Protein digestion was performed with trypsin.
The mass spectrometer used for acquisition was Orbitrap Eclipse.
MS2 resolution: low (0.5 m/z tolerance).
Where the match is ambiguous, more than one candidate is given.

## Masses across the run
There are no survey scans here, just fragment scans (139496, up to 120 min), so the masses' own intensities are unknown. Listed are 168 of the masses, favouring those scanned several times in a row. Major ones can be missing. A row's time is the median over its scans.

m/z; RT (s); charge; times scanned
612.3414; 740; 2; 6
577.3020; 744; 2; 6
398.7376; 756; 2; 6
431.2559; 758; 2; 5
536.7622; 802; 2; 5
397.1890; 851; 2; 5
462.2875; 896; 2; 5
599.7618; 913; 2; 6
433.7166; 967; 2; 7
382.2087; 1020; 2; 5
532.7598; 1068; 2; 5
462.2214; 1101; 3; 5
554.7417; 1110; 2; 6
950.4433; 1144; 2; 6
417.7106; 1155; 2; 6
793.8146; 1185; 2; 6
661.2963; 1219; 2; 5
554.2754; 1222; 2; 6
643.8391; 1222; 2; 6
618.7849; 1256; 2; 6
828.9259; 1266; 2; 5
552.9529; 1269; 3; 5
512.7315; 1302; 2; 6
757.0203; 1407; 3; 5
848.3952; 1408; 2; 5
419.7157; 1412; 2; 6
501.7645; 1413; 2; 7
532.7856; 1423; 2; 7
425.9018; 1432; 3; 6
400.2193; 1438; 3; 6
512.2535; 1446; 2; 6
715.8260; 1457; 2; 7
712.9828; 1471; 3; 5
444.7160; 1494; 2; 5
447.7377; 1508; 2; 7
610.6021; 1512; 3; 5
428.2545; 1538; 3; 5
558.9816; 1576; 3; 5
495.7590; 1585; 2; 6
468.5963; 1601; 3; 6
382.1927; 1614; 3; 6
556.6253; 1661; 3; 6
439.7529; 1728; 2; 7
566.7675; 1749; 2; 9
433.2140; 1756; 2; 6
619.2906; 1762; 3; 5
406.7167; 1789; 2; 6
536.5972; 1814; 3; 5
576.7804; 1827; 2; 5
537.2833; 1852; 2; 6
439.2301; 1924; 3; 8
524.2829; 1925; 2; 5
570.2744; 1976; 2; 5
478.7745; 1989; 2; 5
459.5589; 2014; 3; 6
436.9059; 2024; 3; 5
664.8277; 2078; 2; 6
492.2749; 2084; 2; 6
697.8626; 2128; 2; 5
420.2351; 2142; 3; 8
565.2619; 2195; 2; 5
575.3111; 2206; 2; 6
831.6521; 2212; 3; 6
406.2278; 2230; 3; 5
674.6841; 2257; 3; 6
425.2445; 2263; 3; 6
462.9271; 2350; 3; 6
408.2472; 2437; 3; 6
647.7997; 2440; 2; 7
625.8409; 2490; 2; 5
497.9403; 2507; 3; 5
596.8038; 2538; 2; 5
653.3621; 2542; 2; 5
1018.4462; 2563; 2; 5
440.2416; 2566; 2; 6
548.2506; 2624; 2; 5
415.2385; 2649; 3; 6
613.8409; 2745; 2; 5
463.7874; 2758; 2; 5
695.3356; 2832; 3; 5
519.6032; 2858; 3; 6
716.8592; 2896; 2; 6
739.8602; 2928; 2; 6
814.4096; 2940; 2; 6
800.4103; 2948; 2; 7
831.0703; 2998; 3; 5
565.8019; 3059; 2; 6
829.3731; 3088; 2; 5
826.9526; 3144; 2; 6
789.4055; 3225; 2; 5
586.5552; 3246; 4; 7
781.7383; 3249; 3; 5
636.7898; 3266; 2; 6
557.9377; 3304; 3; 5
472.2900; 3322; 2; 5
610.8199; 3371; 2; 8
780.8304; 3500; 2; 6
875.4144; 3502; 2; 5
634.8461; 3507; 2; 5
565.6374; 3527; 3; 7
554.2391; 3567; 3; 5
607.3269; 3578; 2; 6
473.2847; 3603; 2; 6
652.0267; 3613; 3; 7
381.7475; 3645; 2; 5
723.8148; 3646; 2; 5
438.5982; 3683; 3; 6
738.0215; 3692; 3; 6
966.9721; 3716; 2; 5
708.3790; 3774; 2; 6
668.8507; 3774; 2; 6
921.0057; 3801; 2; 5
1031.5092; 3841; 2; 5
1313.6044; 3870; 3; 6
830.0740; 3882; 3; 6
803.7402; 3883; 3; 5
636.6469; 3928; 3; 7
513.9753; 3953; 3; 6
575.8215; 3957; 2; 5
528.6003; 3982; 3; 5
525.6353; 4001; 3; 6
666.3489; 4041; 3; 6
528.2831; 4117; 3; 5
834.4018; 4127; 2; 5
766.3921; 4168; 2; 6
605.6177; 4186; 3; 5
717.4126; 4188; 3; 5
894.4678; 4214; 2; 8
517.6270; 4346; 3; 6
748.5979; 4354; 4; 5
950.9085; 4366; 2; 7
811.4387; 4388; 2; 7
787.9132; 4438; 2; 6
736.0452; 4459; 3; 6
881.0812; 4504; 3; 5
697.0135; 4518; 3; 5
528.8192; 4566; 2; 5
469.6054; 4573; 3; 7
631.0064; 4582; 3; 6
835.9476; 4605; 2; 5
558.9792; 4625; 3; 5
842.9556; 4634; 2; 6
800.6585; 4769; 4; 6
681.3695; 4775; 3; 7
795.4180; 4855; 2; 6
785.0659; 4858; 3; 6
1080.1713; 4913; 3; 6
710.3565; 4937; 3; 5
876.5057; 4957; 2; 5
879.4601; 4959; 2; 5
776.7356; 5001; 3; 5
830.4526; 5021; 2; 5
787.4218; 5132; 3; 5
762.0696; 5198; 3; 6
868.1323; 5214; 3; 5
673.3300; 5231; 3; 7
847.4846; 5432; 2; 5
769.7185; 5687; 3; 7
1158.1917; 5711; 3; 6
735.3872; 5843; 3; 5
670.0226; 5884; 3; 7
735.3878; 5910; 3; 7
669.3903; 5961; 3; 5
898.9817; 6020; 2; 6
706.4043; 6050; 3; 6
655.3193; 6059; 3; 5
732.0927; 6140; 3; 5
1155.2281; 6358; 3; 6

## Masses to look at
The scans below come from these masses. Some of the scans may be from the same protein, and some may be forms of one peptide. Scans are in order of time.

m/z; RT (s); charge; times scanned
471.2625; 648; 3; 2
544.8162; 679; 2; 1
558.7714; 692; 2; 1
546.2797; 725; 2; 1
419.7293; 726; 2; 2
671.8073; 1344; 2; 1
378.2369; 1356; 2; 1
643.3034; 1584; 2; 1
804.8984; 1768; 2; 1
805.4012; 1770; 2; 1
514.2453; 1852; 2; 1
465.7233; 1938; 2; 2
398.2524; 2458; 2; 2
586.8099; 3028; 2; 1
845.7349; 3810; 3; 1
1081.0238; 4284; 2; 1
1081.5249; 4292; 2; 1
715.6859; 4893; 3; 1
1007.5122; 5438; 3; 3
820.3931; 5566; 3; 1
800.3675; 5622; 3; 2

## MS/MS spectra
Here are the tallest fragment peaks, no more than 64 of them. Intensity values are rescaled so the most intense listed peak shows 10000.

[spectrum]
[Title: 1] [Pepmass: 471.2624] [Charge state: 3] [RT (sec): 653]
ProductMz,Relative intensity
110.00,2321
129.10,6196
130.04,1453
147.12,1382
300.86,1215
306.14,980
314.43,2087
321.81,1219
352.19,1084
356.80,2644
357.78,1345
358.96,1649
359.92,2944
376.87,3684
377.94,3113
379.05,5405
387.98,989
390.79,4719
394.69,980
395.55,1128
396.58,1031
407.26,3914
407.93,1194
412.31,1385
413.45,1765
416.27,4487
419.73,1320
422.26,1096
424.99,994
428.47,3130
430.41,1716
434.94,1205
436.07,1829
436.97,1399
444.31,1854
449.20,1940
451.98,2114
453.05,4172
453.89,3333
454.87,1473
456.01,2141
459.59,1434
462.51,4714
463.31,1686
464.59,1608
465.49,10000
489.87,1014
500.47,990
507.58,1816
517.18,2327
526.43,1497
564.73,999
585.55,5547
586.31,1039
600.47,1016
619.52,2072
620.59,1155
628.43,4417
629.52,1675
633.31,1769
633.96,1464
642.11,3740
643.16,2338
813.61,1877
Ranking:
  KGFHKVMEGIHK as its M+1 isotope | highly likely
Fragment ions:
* 129.10 = y_1-H2O
* 407.26 = y_7 2+
* 642.11 = y_11 2+
* 376.87 = b_10 3+
* 428.47 = y_11 3+
* 110.00 = H immonium
* 813.61 = y_7
* 147.12 = y_1

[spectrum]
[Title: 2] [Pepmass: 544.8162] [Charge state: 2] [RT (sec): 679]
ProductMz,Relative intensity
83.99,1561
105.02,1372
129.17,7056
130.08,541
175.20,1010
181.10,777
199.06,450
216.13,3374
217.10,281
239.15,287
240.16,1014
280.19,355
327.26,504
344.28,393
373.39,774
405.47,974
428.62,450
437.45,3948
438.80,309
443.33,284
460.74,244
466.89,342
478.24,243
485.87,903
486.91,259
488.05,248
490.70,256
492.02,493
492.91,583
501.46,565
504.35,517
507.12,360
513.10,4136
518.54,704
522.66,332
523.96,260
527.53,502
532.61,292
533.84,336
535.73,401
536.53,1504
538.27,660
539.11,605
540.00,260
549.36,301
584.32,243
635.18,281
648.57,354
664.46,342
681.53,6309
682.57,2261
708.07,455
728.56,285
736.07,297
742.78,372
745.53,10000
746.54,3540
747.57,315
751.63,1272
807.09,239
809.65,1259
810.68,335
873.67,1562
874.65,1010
Ranking:
  SQKPVM[Oxidation]VKR | highly likely
Fragment ions:
* 745.53 = y_6
* 437.45 = y_7 2+
* 746.54 = y_6 M+1
* 216.13 = b_2
* 873.67 = y_7
* 175.20 = y_1
* 874.65 = y_7 M+1
* 327.26 = b_3-NH3
* 199.06 = b_2-NH3
* 344.28 = b_3
* 648.57 = y_5
* 549.36 = y_4
* 728.56 = y_6-NH3

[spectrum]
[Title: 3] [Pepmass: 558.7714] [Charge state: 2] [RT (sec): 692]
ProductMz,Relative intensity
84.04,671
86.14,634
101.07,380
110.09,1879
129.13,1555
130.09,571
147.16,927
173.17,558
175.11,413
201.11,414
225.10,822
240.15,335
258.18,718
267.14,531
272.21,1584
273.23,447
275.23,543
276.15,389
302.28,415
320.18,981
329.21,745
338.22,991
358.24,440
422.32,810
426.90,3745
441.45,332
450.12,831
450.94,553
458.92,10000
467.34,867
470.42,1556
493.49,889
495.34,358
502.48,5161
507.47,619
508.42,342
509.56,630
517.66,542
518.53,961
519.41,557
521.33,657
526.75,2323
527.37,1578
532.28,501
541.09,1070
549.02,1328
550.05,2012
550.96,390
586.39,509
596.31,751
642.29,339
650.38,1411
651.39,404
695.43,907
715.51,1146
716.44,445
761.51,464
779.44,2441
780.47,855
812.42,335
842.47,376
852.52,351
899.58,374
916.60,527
Ranking:
  LSHEEVM[Oxidation]QK | almost certain
Fragment ions:
* 458.92 = y_7 2+
* 502.48 = y_8 2+
* 779.44 = y_6
* 550.05 = precursor-H2O 2+
* 110.09 = H immonium
* 129.13 = y_1-H2O
* 650.38 = y_5
* 338.22 = b_3
* 320.18 = b_3-H2O
* 147.16 = y_1
* 695.43 = b_6
* 493.49 = y_8-H2O 2+
* 467.34 = b_4
* 780.47 = y_6 M+1
* 422.32 = y_3
* 596.31 = b_5
* 258.18 = y_2-NH3
* 521.33 = y_4
* 173.17 = a_2
* 275.23 = y_2
* 916.60 = y_7
* 761.51 = y_6-H2O
* 201.11 = b_2
* 651.39 = y_5 M+1
* 842.47 = b_7

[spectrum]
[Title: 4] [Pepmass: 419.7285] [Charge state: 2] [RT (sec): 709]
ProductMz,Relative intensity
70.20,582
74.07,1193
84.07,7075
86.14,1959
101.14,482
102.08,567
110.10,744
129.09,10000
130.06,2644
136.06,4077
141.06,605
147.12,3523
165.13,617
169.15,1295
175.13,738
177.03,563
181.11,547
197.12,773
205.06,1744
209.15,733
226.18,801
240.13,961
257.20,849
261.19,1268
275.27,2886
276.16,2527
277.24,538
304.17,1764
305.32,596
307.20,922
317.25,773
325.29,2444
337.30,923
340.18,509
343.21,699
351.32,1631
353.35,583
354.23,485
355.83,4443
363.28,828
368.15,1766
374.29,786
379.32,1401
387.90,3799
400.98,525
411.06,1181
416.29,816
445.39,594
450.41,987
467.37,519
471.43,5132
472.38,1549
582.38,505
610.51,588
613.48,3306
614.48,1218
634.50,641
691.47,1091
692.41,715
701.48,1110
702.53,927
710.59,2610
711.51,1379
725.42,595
Ranking:
  M[Oxidation]GYPVKK | highly likely
Fragment ions:
* 129.09 = y_1-H2O
* 471.43 = y_4
* 136.06 = Y immonium
* 147.12 = y_1
* 275.27 = y_2
* 368.15 = b_3
* 205.06 = b_2
* 472.38 = y_4 M+1
* 691.47 = y_6
* 257.20 = y_2-H2O
* 374.29 = y_3
* 692.41 = b_6
* 634.50 = y_5
* 70.20 = P immonium
* 177.03 = a_2
* 340.18 = a_3

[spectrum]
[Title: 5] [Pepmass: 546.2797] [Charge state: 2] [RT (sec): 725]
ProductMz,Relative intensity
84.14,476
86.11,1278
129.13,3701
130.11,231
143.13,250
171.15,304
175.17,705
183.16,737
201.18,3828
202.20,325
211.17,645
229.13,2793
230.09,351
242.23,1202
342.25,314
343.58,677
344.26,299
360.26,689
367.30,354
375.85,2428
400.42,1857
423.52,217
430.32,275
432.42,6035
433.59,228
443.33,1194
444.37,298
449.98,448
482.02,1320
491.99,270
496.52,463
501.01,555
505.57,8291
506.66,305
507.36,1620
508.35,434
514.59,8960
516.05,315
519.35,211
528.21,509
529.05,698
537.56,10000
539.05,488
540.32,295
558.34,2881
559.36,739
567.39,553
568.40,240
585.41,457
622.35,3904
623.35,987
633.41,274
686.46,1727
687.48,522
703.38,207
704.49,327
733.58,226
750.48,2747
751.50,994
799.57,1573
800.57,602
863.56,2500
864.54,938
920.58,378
Ranking:
  EVLKDM[Oxidation]GQR | almost certain
Fragment ions:
* 537.56 = precursor-H2O 2+
* 432.42 = y_7 2+
* 622.35 = y_5
* 201.18 = a_2
* 229.13 = b_2
* 750.48 = y_6
* 863.56 = y_7
* 375.85 = y_6 2+
* 507.36 = y_4
* 482.02 = y_8 2+
* 86.11 = L/I immonium
* 751.50 = y_6 M+1
* 623.35 = y_5 M+1
* 864.54 = y_7 M+1
* 175.17 = y_1
* 360.26 = y_3
* 211.17 = b_2-H2O
* 567.39 = b_5-H2O
* 585.41 = b_5
* 508.35 = y_4 M+1
* 704.49 = a_6

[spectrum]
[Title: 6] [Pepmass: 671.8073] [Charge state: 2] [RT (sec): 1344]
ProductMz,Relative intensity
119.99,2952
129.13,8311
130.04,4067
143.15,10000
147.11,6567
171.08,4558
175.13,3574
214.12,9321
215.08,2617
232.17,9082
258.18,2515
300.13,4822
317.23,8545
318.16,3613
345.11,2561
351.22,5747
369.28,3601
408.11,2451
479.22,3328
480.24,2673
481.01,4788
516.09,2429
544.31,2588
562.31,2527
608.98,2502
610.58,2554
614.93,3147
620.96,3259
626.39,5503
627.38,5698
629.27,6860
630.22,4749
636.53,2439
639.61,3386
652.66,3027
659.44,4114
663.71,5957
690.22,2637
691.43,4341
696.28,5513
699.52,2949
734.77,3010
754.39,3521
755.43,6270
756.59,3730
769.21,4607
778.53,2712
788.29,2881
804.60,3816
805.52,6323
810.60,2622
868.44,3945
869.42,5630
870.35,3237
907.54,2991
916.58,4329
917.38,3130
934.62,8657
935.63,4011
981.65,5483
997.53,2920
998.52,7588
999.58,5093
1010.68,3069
Ranking:
  SSGIENGAFQGM[Oxidation]K as its M+1 isotope | highly likely
Fragment ions:
* 214.12 = b_3-H2O
* 232.17 = b_3
* 129.13 = y_1-H2O
* 147.11 = y_1 or a_2
* 351.22 = y_3
* 626.39 = y_5
* 868.44 = y_8
* 175.13 = b_2
* 754.39 = y_7
* 479.22 = y_4
* 119.99 = F immonium
* 997.53 = y_9
* 345.11 = b_4

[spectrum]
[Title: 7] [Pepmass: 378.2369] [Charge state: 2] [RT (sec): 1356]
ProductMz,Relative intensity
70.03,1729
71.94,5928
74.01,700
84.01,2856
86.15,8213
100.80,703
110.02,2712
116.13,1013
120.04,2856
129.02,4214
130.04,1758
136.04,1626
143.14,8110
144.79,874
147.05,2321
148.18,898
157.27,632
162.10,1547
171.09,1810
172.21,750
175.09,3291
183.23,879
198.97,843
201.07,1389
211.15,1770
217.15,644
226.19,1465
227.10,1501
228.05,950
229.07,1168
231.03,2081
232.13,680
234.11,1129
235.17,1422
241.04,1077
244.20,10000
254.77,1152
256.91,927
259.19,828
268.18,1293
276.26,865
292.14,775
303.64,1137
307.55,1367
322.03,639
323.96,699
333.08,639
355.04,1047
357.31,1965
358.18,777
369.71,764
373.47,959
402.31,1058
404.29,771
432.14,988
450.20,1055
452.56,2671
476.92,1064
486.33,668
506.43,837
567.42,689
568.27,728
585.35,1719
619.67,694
Ranking:
  AVEVLPK | highly likely
Fragment ions:
* 244.20 = y_2
* 86.15 = L/I immonium
* 143.14 = a_2
* 71.94 = V immonium
* 129.02 = y_1-H2O
* 147.05 = y_1
* 357.31 = y_3
* 171.09 = b_2
* 70.03 = P immonium
* 585.35 = y_5
* 227.10 = y_2-NH3
* 226.19 = y_2-H2O
* 568.27 = y_5-NH3
* 567.42 = y_5-H2O

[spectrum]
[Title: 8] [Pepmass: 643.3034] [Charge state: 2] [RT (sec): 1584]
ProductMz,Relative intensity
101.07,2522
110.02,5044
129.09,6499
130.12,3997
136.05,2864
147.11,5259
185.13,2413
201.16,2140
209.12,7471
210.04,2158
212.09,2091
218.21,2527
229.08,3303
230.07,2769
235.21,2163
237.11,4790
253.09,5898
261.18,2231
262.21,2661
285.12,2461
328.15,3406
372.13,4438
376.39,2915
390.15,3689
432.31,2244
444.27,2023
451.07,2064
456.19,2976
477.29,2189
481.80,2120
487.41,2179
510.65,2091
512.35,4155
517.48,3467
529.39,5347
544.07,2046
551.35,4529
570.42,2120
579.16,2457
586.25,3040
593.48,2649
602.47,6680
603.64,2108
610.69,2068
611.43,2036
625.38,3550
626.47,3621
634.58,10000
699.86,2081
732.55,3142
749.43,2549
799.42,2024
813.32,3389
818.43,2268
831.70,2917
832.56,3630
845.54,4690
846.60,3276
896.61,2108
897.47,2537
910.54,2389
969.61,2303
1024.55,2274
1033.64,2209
Ranking:
  DHHFDM[Oxidation]INIK | highly likely
Fragment ions:
* 634.58 = precursor-H2O 2+
* 129.09 = y_1-H2O
* 253.09 = b_2
* 147.11 = y_1
* 110.02 = H immonium
* 372.13 = b_3-H2O
* 390.15 = b_3
* 517.48 = y_8 2+
* 586.25 = y_9 2+
* 749.43 = y_6
* 1033.64 = y_8
* 487.41 = y_4
* 235.21 = b_2-H2O
* 570.42 = b_9 2+
* 896.61 = y_7
* 799.42 = b_6

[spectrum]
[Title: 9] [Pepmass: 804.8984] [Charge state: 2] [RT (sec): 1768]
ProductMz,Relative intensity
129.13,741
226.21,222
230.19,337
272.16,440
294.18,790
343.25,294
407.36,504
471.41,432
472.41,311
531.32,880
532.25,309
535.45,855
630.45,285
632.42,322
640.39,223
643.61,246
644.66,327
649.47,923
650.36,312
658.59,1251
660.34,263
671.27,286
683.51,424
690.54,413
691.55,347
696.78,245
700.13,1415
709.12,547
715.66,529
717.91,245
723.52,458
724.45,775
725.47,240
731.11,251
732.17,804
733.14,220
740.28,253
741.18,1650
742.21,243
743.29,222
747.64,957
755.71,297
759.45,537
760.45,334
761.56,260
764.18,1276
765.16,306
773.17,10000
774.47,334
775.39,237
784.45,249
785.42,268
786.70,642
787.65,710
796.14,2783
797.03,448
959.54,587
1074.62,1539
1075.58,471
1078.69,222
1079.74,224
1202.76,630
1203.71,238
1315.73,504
Ranking:
  DRGSDVESLDKLM[Oxidation]K | almost certain
Fragment ions:
* 796.14 = precursor-H2O 2+
* 1074.62 = b_10
* 658.59 = b_12 2+
* 747.64 = y_13 2+
* 649.47 = b_12-H2O 2+
* 531.32 = b_5
* 535.45 = y_4
* 732.17 = b_13 2+
* 294.18 = y_2
* 129.13 = y_1-H2O
* 1202.76 = b_11
* 959.54 = b_9
* 759.45 = b_7
* 407.36 = y_3
* 1315.73 = b_12
* 1075.58 = b_10 M+1
* 272.16 = b_2
* 760.45 = b_7 M+1
* 632.42 = y_5-H2O
* 532.25 = b_5 M+1
* 630.45 = b_6
* 1203.71 = b_11 M+1
* 1078.69 = y_9

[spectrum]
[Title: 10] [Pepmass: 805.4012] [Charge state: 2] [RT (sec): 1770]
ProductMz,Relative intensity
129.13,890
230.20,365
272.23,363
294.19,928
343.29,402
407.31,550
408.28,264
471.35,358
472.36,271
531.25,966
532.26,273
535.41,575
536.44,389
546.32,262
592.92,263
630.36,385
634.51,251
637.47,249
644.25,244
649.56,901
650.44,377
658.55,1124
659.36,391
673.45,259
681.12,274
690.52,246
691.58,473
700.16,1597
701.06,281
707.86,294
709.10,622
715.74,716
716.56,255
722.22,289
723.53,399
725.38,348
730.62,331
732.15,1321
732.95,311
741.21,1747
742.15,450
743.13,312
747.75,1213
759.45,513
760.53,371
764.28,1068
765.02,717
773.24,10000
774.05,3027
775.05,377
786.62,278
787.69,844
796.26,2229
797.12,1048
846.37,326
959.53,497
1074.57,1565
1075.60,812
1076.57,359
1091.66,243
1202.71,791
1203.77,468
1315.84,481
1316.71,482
Ranking:
  DRGSDVESLDKLM[Oxidation]K as its M+1 isotope | almost certain
Fragment ions:
* 796.26 = precursor-H2O 2+
* 1074.57 = b_10
* 732.15 = b_13 2+
* 747.75 = y_13 2+
* 658.55 = b_12 2+
* 531.25 = b_5
* 294.19 = y_2
* 649.56 = b_12-H2O 2+
* 129.13 = y_1-H2O
* 1075.60 = b_10 M+1
* 1202.71 = b_11
* 535.41 = y_4
* 407.31 = y_3
* 759.45 = b_7
* 959.53 = b_9
* 1316.71 = b_12 M+1
* 1315.84 = b_12
* 1203.77 = b_11 M+1
* 630.36 = b_6
* 650.44 = y_5
* 272.23 = b_2
* 846.37 = b_8
* 532.26 = b_5 M+1

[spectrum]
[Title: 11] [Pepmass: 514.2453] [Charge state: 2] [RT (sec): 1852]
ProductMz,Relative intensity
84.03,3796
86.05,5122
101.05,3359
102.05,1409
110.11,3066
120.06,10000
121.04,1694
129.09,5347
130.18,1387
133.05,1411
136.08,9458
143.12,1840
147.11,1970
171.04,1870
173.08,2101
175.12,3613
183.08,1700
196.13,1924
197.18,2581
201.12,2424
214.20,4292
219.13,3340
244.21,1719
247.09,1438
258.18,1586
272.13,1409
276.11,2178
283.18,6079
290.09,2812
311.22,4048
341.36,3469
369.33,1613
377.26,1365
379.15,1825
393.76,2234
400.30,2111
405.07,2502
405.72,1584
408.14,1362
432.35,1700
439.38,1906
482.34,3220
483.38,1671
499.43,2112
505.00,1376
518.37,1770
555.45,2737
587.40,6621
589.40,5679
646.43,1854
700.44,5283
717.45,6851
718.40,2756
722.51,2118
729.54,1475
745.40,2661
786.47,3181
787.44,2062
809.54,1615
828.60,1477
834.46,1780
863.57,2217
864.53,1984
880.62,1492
Ranking:
  FYQALDDR | almost certain
Fragment ions:
* 136.08 = Y immonium
* 717.45 = y_6
* 283.18 = a_2
* 589.40 = y_5
* 86.05 = L/I immonium
* 311.22 = b_2
* 175.12 = y_1
* 290.09 = y_2
* 718.40 = y_6 M+1
* 405.07 = y_3
* 439.38 = b_3
* 518.37 = y_4
* 880.62 = y_7
* 272.13 = y_2-H2O

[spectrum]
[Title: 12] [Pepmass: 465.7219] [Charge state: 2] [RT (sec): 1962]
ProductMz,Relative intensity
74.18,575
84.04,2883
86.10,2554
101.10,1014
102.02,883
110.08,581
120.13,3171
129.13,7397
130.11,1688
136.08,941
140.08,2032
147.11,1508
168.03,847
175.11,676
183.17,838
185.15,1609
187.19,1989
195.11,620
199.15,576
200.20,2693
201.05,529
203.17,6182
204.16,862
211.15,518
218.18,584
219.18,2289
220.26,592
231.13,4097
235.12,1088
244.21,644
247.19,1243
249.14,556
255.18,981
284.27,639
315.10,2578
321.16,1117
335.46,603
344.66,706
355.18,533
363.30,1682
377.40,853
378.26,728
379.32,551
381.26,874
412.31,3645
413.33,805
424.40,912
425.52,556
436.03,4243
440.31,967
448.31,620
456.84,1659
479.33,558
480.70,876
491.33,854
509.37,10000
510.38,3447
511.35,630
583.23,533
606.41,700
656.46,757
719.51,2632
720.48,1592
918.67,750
Ranking:
  [Gln->pyro-Glu]-QYFSQFK | more likely than not
Fragment ions:
* 509.37 = y_4
* 129.13 = y_1-H2O
* 510.38 = y_4 M+1
* 120.13 = F immonium
* 84.04 = a_1
* 456.84 = precursor-H2O 2+
* 147.11 = y_1
* 247.19 = a_2
* 255.18 = y_4 2+
* 136.08 = Y immonium
* 491.33 = b_4-H2O or y_4-H2O
* 656.46 = y_5

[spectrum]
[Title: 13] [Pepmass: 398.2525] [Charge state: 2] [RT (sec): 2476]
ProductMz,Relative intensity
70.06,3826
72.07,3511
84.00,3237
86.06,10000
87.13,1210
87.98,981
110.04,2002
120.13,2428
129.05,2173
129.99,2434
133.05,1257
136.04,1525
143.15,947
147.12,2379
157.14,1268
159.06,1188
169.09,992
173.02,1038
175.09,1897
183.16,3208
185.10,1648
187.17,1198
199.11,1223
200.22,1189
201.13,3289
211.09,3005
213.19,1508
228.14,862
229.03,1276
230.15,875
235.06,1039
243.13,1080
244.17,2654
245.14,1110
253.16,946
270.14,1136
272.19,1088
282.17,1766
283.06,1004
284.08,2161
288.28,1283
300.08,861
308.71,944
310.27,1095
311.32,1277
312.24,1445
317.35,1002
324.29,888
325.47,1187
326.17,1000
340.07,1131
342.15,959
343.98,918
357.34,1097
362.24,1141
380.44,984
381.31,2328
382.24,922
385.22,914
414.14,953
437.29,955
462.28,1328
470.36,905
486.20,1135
Ranking:
  IDPLLPK | highly likely
Fragment ions:
* 70.06 = P immonium
* 201.13 = a_2
* 211.09 = b_2-H2O
* 244.17 = y_2
* 147.12 = y_1
* 229.03 = b_2
* 357.34 = y_3
* 326.17 = b_3
* 470.36 = y_4

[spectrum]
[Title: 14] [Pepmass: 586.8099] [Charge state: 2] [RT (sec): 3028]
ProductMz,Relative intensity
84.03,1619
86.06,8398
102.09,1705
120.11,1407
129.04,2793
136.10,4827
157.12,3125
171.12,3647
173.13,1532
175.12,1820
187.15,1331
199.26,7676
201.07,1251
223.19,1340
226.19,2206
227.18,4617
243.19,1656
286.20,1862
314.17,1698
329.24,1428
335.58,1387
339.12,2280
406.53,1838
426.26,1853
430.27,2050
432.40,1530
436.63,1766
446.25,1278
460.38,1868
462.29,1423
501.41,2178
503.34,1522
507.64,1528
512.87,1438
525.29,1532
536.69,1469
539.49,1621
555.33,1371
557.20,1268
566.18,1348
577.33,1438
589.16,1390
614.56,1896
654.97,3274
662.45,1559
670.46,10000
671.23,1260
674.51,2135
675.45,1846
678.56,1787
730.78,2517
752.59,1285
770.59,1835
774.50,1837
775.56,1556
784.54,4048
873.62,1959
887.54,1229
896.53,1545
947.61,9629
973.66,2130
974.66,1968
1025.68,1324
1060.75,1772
Ranking:
  GVEIC[Carbamidomethyl]IATPGR | highly likely
Fragment ions:
* 86.06 = L/I immonium
* 157.12 = b_2
* 501.41 = y_5
* 430.27 = y_4
* 614.56 = y_6
* 286.20 = b_3
* 774.50 = y_7
* 175.12 = y_1
* 329.24 = y_3
* 887.54 = y_8

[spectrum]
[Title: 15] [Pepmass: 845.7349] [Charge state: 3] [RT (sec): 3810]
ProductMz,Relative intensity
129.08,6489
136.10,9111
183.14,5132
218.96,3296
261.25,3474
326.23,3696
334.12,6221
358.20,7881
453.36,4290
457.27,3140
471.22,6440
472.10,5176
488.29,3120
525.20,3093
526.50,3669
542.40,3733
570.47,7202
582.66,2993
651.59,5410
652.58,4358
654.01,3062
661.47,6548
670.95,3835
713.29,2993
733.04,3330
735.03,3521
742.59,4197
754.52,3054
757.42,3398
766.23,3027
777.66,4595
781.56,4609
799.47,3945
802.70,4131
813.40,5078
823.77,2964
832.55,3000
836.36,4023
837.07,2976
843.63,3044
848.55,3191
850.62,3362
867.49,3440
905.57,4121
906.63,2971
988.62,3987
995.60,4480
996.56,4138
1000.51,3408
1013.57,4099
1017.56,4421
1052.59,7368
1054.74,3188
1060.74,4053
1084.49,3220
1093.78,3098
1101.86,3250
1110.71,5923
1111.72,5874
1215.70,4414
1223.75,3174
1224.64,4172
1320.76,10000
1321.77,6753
Ranking:
  SAKPM[Oxidation]VFAGM[Oxidation]YPLDQSEYNNLK | almost certain
Fragment ions:
* 1320.76 = y_11
* 136.10 = Y immonium
* 1052.59 = b_10
* 1321.77 = y_11 M+1
* 1110.71 = y_9
* 651.59 = y_5
* 995.60 = y_8
* 1215.70 = b_11
* 453.36 = b_9 2+
* 742.59 = y_12 2+
* 1224.64 = y_21 2+
* 905.57 = b_9
* 867.49 = y_7
* 848.55 = b_8
* 1223.75 = y_10
* 488.29 = y_4
* 713.29 = b_13 2+
* 906.63 = b_9 M+1

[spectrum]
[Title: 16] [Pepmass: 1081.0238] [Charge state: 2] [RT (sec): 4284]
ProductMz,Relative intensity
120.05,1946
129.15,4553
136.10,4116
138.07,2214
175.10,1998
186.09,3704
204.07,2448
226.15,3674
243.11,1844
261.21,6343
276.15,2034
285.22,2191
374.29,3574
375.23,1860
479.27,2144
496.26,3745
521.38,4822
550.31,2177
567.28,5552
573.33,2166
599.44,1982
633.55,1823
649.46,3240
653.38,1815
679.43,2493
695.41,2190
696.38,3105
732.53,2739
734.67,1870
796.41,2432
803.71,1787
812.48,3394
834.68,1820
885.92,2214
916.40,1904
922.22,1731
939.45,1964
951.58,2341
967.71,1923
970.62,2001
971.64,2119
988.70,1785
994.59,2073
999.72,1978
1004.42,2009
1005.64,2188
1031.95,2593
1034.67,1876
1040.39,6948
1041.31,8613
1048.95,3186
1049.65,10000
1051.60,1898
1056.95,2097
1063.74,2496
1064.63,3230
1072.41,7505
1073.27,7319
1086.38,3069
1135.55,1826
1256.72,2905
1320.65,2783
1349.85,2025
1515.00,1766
Ranking:
  QGVNNAEKFDYVM[Oxidation]QFLNK | almost certain
Fragment ions:
* 1072.41 = precursor-H2O 2+
* 261.21 = y_2
* 567.28 = b_6-NH3
* 521.38 = y_4
* 129.15 = y_1-H2O
* 136.10 = Y immonium
* 496.26 = b_5-NH3
* 186.09 = b_2
* 374.29 = y_3
* 649.46 = y_5
* 696.38 = b_7-NH3
* 1320.65 = y_10
* 796.41 = y_6
* 285.22 = b_3
* 695.41 = b_7-H2O
* 939.45 = y_15 2+
* 120.05 = F immonium
* 243.11 = y_2-H2O

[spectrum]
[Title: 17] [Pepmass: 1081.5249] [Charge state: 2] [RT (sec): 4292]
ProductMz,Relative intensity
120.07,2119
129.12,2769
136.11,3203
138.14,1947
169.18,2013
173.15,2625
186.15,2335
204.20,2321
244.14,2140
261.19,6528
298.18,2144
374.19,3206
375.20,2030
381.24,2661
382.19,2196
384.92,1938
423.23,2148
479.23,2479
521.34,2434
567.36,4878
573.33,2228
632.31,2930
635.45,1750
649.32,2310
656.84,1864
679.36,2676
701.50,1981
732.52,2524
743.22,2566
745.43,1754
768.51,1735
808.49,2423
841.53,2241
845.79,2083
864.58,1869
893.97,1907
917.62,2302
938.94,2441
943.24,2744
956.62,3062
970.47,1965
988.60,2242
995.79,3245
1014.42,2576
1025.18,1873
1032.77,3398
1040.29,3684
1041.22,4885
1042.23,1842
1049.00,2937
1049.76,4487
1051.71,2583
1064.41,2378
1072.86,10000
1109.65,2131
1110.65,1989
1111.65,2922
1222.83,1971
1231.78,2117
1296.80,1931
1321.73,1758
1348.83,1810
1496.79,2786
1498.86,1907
Ranking:
  QGVNNAEKFDYVM[Oxidation]QFLNK as its M+1 isotope | highly likely
Fragment ions:
* 1072.86 = precursor-NH3 2+
* 261.19 = y_2
* 567.36 = b_6-NH3
* 374.19 = y_3
* 136.11 = Y immonium
* 632.31 = y_5-NH3
* 129.12 = y_1-H2O
* 381.24 = b_4-H2O
* 938.94 = y_15 2+
* 521.34 = y_4
* 186.15 = b_2
* 649.32 = y_5
* 988.60 = b_9 or y_16 2+
* 841.53 = b_8
* 244.14 = y_2-NH3
* 120.07 = F immonium
* 169.18 = b_2-NH3
* 970.47 = b_9-H2O

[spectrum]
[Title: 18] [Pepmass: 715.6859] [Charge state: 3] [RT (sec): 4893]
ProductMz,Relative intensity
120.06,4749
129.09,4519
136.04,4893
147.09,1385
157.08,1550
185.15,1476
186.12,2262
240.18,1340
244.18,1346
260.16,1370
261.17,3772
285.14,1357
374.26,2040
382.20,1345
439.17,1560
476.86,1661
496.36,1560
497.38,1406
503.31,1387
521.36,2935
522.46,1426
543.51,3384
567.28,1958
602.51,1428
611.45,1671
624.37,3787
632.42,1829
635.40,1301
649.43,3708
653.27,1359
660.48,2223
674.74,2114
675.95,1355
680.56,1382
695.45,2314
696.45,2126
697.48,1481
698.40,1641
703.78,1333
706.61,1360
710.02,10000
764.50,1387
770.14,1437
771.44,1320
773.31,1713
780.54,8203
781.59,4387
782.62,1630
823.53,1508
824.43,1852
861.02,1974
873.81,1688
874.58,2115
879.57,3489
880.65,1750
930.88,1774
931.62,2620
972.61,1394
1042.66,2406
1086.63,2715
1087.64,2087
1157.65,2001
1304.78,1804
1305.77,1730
Compared with scan 16, the neutral mass is about 16.00 Da lighter. The peaks in common include that scan's b_2, b_3, y_2, y_3, y_4 and y_5. Moved by the same mass: scan 16's y_6 to 780.54, y_10 to 1304.78.
Ranking:
  QGVNNAEKFDYVMQFLNK | almost certain
Fragment ions:
* 710.02 = precursor-H2O 3+
* 780.54 = y_6
* 136.04 = Y immonium
* 120.06 = F immonium
* 129.09 = y_1-H2O
* 261.17 = y_2
* 649.43 = y_5
* 879.57 = y_7
* 543.51 = b_10-H2O 2+
* 521.36 = y_4
* 1042.66 = y_8
* 695.45 = b_7-H2O
* 186.12 = b_2
* 374.26 = y_3
* 1157.65 = y_9
* 567.28 = b_6-NH3
* 824.43 = b_8-NH3
* 632.42 = y_5-NH3
* 1304.78 = y_10
* 930.88 = y_15 2+
* 880.65 = y_7 M+1
* 1305.77 = y_10 M+1
* 823.53 = b_8-H2O
* 503.31 = y_4-H2O
* 147.09 = y_1
* 285.14 = b_3
* 244.18 = y_2-NH3
* 382.20 = b_4-NH3

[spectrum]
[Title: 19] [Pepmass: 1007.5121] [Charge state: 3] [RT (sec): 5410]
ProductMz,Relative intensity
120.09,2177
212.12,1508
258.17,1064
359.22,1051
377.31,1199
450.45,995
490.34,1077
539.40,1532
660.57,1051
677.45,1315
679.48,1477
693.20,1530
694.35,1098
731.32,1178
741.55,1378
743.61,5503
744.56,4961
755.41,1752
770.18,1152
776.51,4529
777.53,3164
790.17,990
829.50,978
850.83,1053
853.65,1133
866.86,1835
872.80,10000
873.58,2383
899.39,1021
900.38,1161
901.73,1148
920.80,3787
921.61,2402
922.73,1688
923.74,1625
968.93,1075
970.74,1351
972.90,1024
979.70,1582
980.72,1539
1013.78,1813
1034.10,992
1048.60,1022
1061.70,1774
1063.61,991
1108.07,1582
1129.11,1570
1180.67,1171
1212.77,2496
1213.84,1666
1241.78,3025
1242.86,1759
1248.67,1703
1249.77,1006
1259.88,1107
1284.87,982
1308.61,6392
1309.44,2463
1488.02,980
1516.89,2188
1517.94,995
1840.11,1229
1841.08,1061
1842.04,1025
Ranking:
  QNPEAIAAAAM[Oxidation]YTFLPDNFSPAKPKPSK | about even
Fragment ions:
* 120.09 = F immonium
* 755.41 = y_7
* 539.40 = y_5-NH3
* 853.65 = b_16 2+
* 968.93 = y_17 2+
* 790.17 = y_22 3+

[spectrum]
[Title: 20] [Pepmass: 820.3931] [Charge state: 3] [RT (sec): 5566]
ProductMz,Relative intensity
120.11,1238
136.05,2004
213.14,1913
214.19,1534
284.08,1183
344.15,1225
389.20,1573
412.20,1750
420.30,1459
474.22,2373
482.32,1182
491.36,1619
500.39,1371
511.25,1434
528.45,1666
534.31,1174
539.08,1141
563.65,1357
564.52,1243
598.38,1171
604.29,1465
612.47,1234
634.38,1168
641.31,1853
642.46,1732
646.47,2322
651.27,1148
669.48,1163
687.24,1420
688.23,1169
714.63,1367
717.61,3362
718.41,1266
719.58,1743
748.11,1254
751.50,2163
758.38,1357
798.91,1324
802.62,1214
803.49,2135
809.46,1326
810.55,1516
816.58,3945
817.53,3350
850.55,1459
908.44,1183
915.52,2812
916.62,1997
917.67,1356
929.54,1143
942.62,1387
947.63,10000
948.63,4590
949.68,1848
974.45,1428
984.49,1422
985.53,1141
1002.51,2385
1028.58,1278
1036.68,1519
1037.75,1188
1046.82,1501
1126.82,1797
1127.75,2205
Ranking:
  FYDM[Oxidation]AAEASPDAQVPVFLALC[Carbamidomethyl]K | highly likely
Fragment ions:
* 947.63 = y_8
* 948.63 = y_8 M+1
* 915.52 = b_8
* 1002.51 = b_9
* 751.50 = y_6
* 136.05 = Y immonium
* 916.62 = b_8 M+1
* 491.36 = y_4
* 1046.82 = y_9
* 604.29 = y_5
* 420.30 = y_3
* 850.55 = y_7
* 974.45 = a_9
* 984.49 = b_9-H2O
* 634.38 = b_12-H2O 2+
* 985.53 = b_9-H2O M+1

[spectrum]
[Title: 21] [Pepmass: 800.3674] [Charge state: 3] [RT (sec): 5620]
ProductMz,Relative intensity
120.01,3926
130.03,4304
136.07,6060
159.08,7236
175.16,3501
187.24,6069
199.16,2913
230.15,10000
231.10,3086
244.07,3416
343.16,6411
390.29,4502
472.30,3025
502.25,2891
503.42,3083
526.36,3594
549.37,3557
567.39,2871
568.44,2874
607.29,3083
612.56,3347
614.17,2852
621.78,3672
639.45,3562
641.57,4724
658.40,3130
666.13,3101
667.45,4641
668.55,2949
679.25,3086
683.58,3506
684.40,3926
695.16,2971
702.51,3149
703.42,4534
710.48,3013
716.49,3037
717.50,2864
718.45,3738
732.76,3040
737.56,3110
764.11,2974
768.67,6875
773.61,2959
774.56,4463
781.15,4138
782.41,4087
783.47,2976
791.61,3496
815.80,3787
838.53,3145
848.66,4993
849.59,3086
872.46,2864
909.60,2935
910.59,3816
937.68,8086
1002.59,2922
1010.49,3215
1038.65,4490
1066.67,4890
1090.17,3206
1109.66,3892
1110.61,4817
Ranking:
  AM[Oxidation]EELQDQEGWEYASLIGWK | highly likely
Fragment ions:
* 937.68 = y_8
* 159.08 = W immonium
* 136.07 = Y immonium
* 1066.67 = y_9
* 667.45 = b_11 2+
* 703.42 = y_6
* 390.29 = y_3
* 774.56 = y_7
* 718.45 = b_6
* 503.42 = y_4

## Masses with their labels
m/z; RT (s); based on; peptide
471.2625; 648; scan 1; KGFHKVMEGIHK as its M+1 isotope
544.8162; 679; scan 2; SQKPVM[Oxidation]VKR
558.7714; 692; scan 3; LSHEEVM[Oxidation]QK
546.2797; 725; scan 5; EVLKDM[Oxidation]GQR
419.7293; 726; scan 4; M[Oxidation]GYPVKK
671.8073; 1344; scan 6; SSGIENGAFQGM[Oxidation]K as its M+1 isotope
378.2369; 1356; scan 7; AVEVLPK
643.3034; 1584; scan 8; DHHFDM[Oxidation]INIK
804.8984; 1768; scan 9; DRGSDVESLDKLM[Oxidation]K
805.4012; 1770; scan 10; DRGSDVESLDKLM[Oxidation]K as its M+1 isotope
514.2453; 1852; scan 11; FYQALDDR
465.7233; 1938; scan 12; [Gln->pyro-Glu]-QYFSQFK (uncertain)
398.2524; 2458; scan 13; IDPLLPK
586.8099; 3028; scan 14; GVEIC[Carbamidomethyl]IATPGR
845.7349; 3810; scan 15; SAKPM[Oxidation]VFAGM[Oxidation]YPLDQSEYNNLK
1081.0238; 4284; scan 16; QGVNNAEKFDYVM[Oxidation]QFLNK
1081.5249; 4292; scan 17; QGVNNAEKFDYVM[Oxidation]QFLNK as its M+1 isotope
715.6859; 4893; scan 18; QGVNNAEKFDYVMQFLNK
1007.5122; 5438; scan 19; QNPEAIAAAAM[Oxidation]YTFLPDNFSPAKPKPSK (only a guess)
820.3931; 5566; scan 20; FYDM[Oxidation]AAEASPDAQVPVFLALC[Carbamidomethyl]K
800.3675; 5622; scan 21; AM[Oxidation]EELQDQEGWEYASLIGWK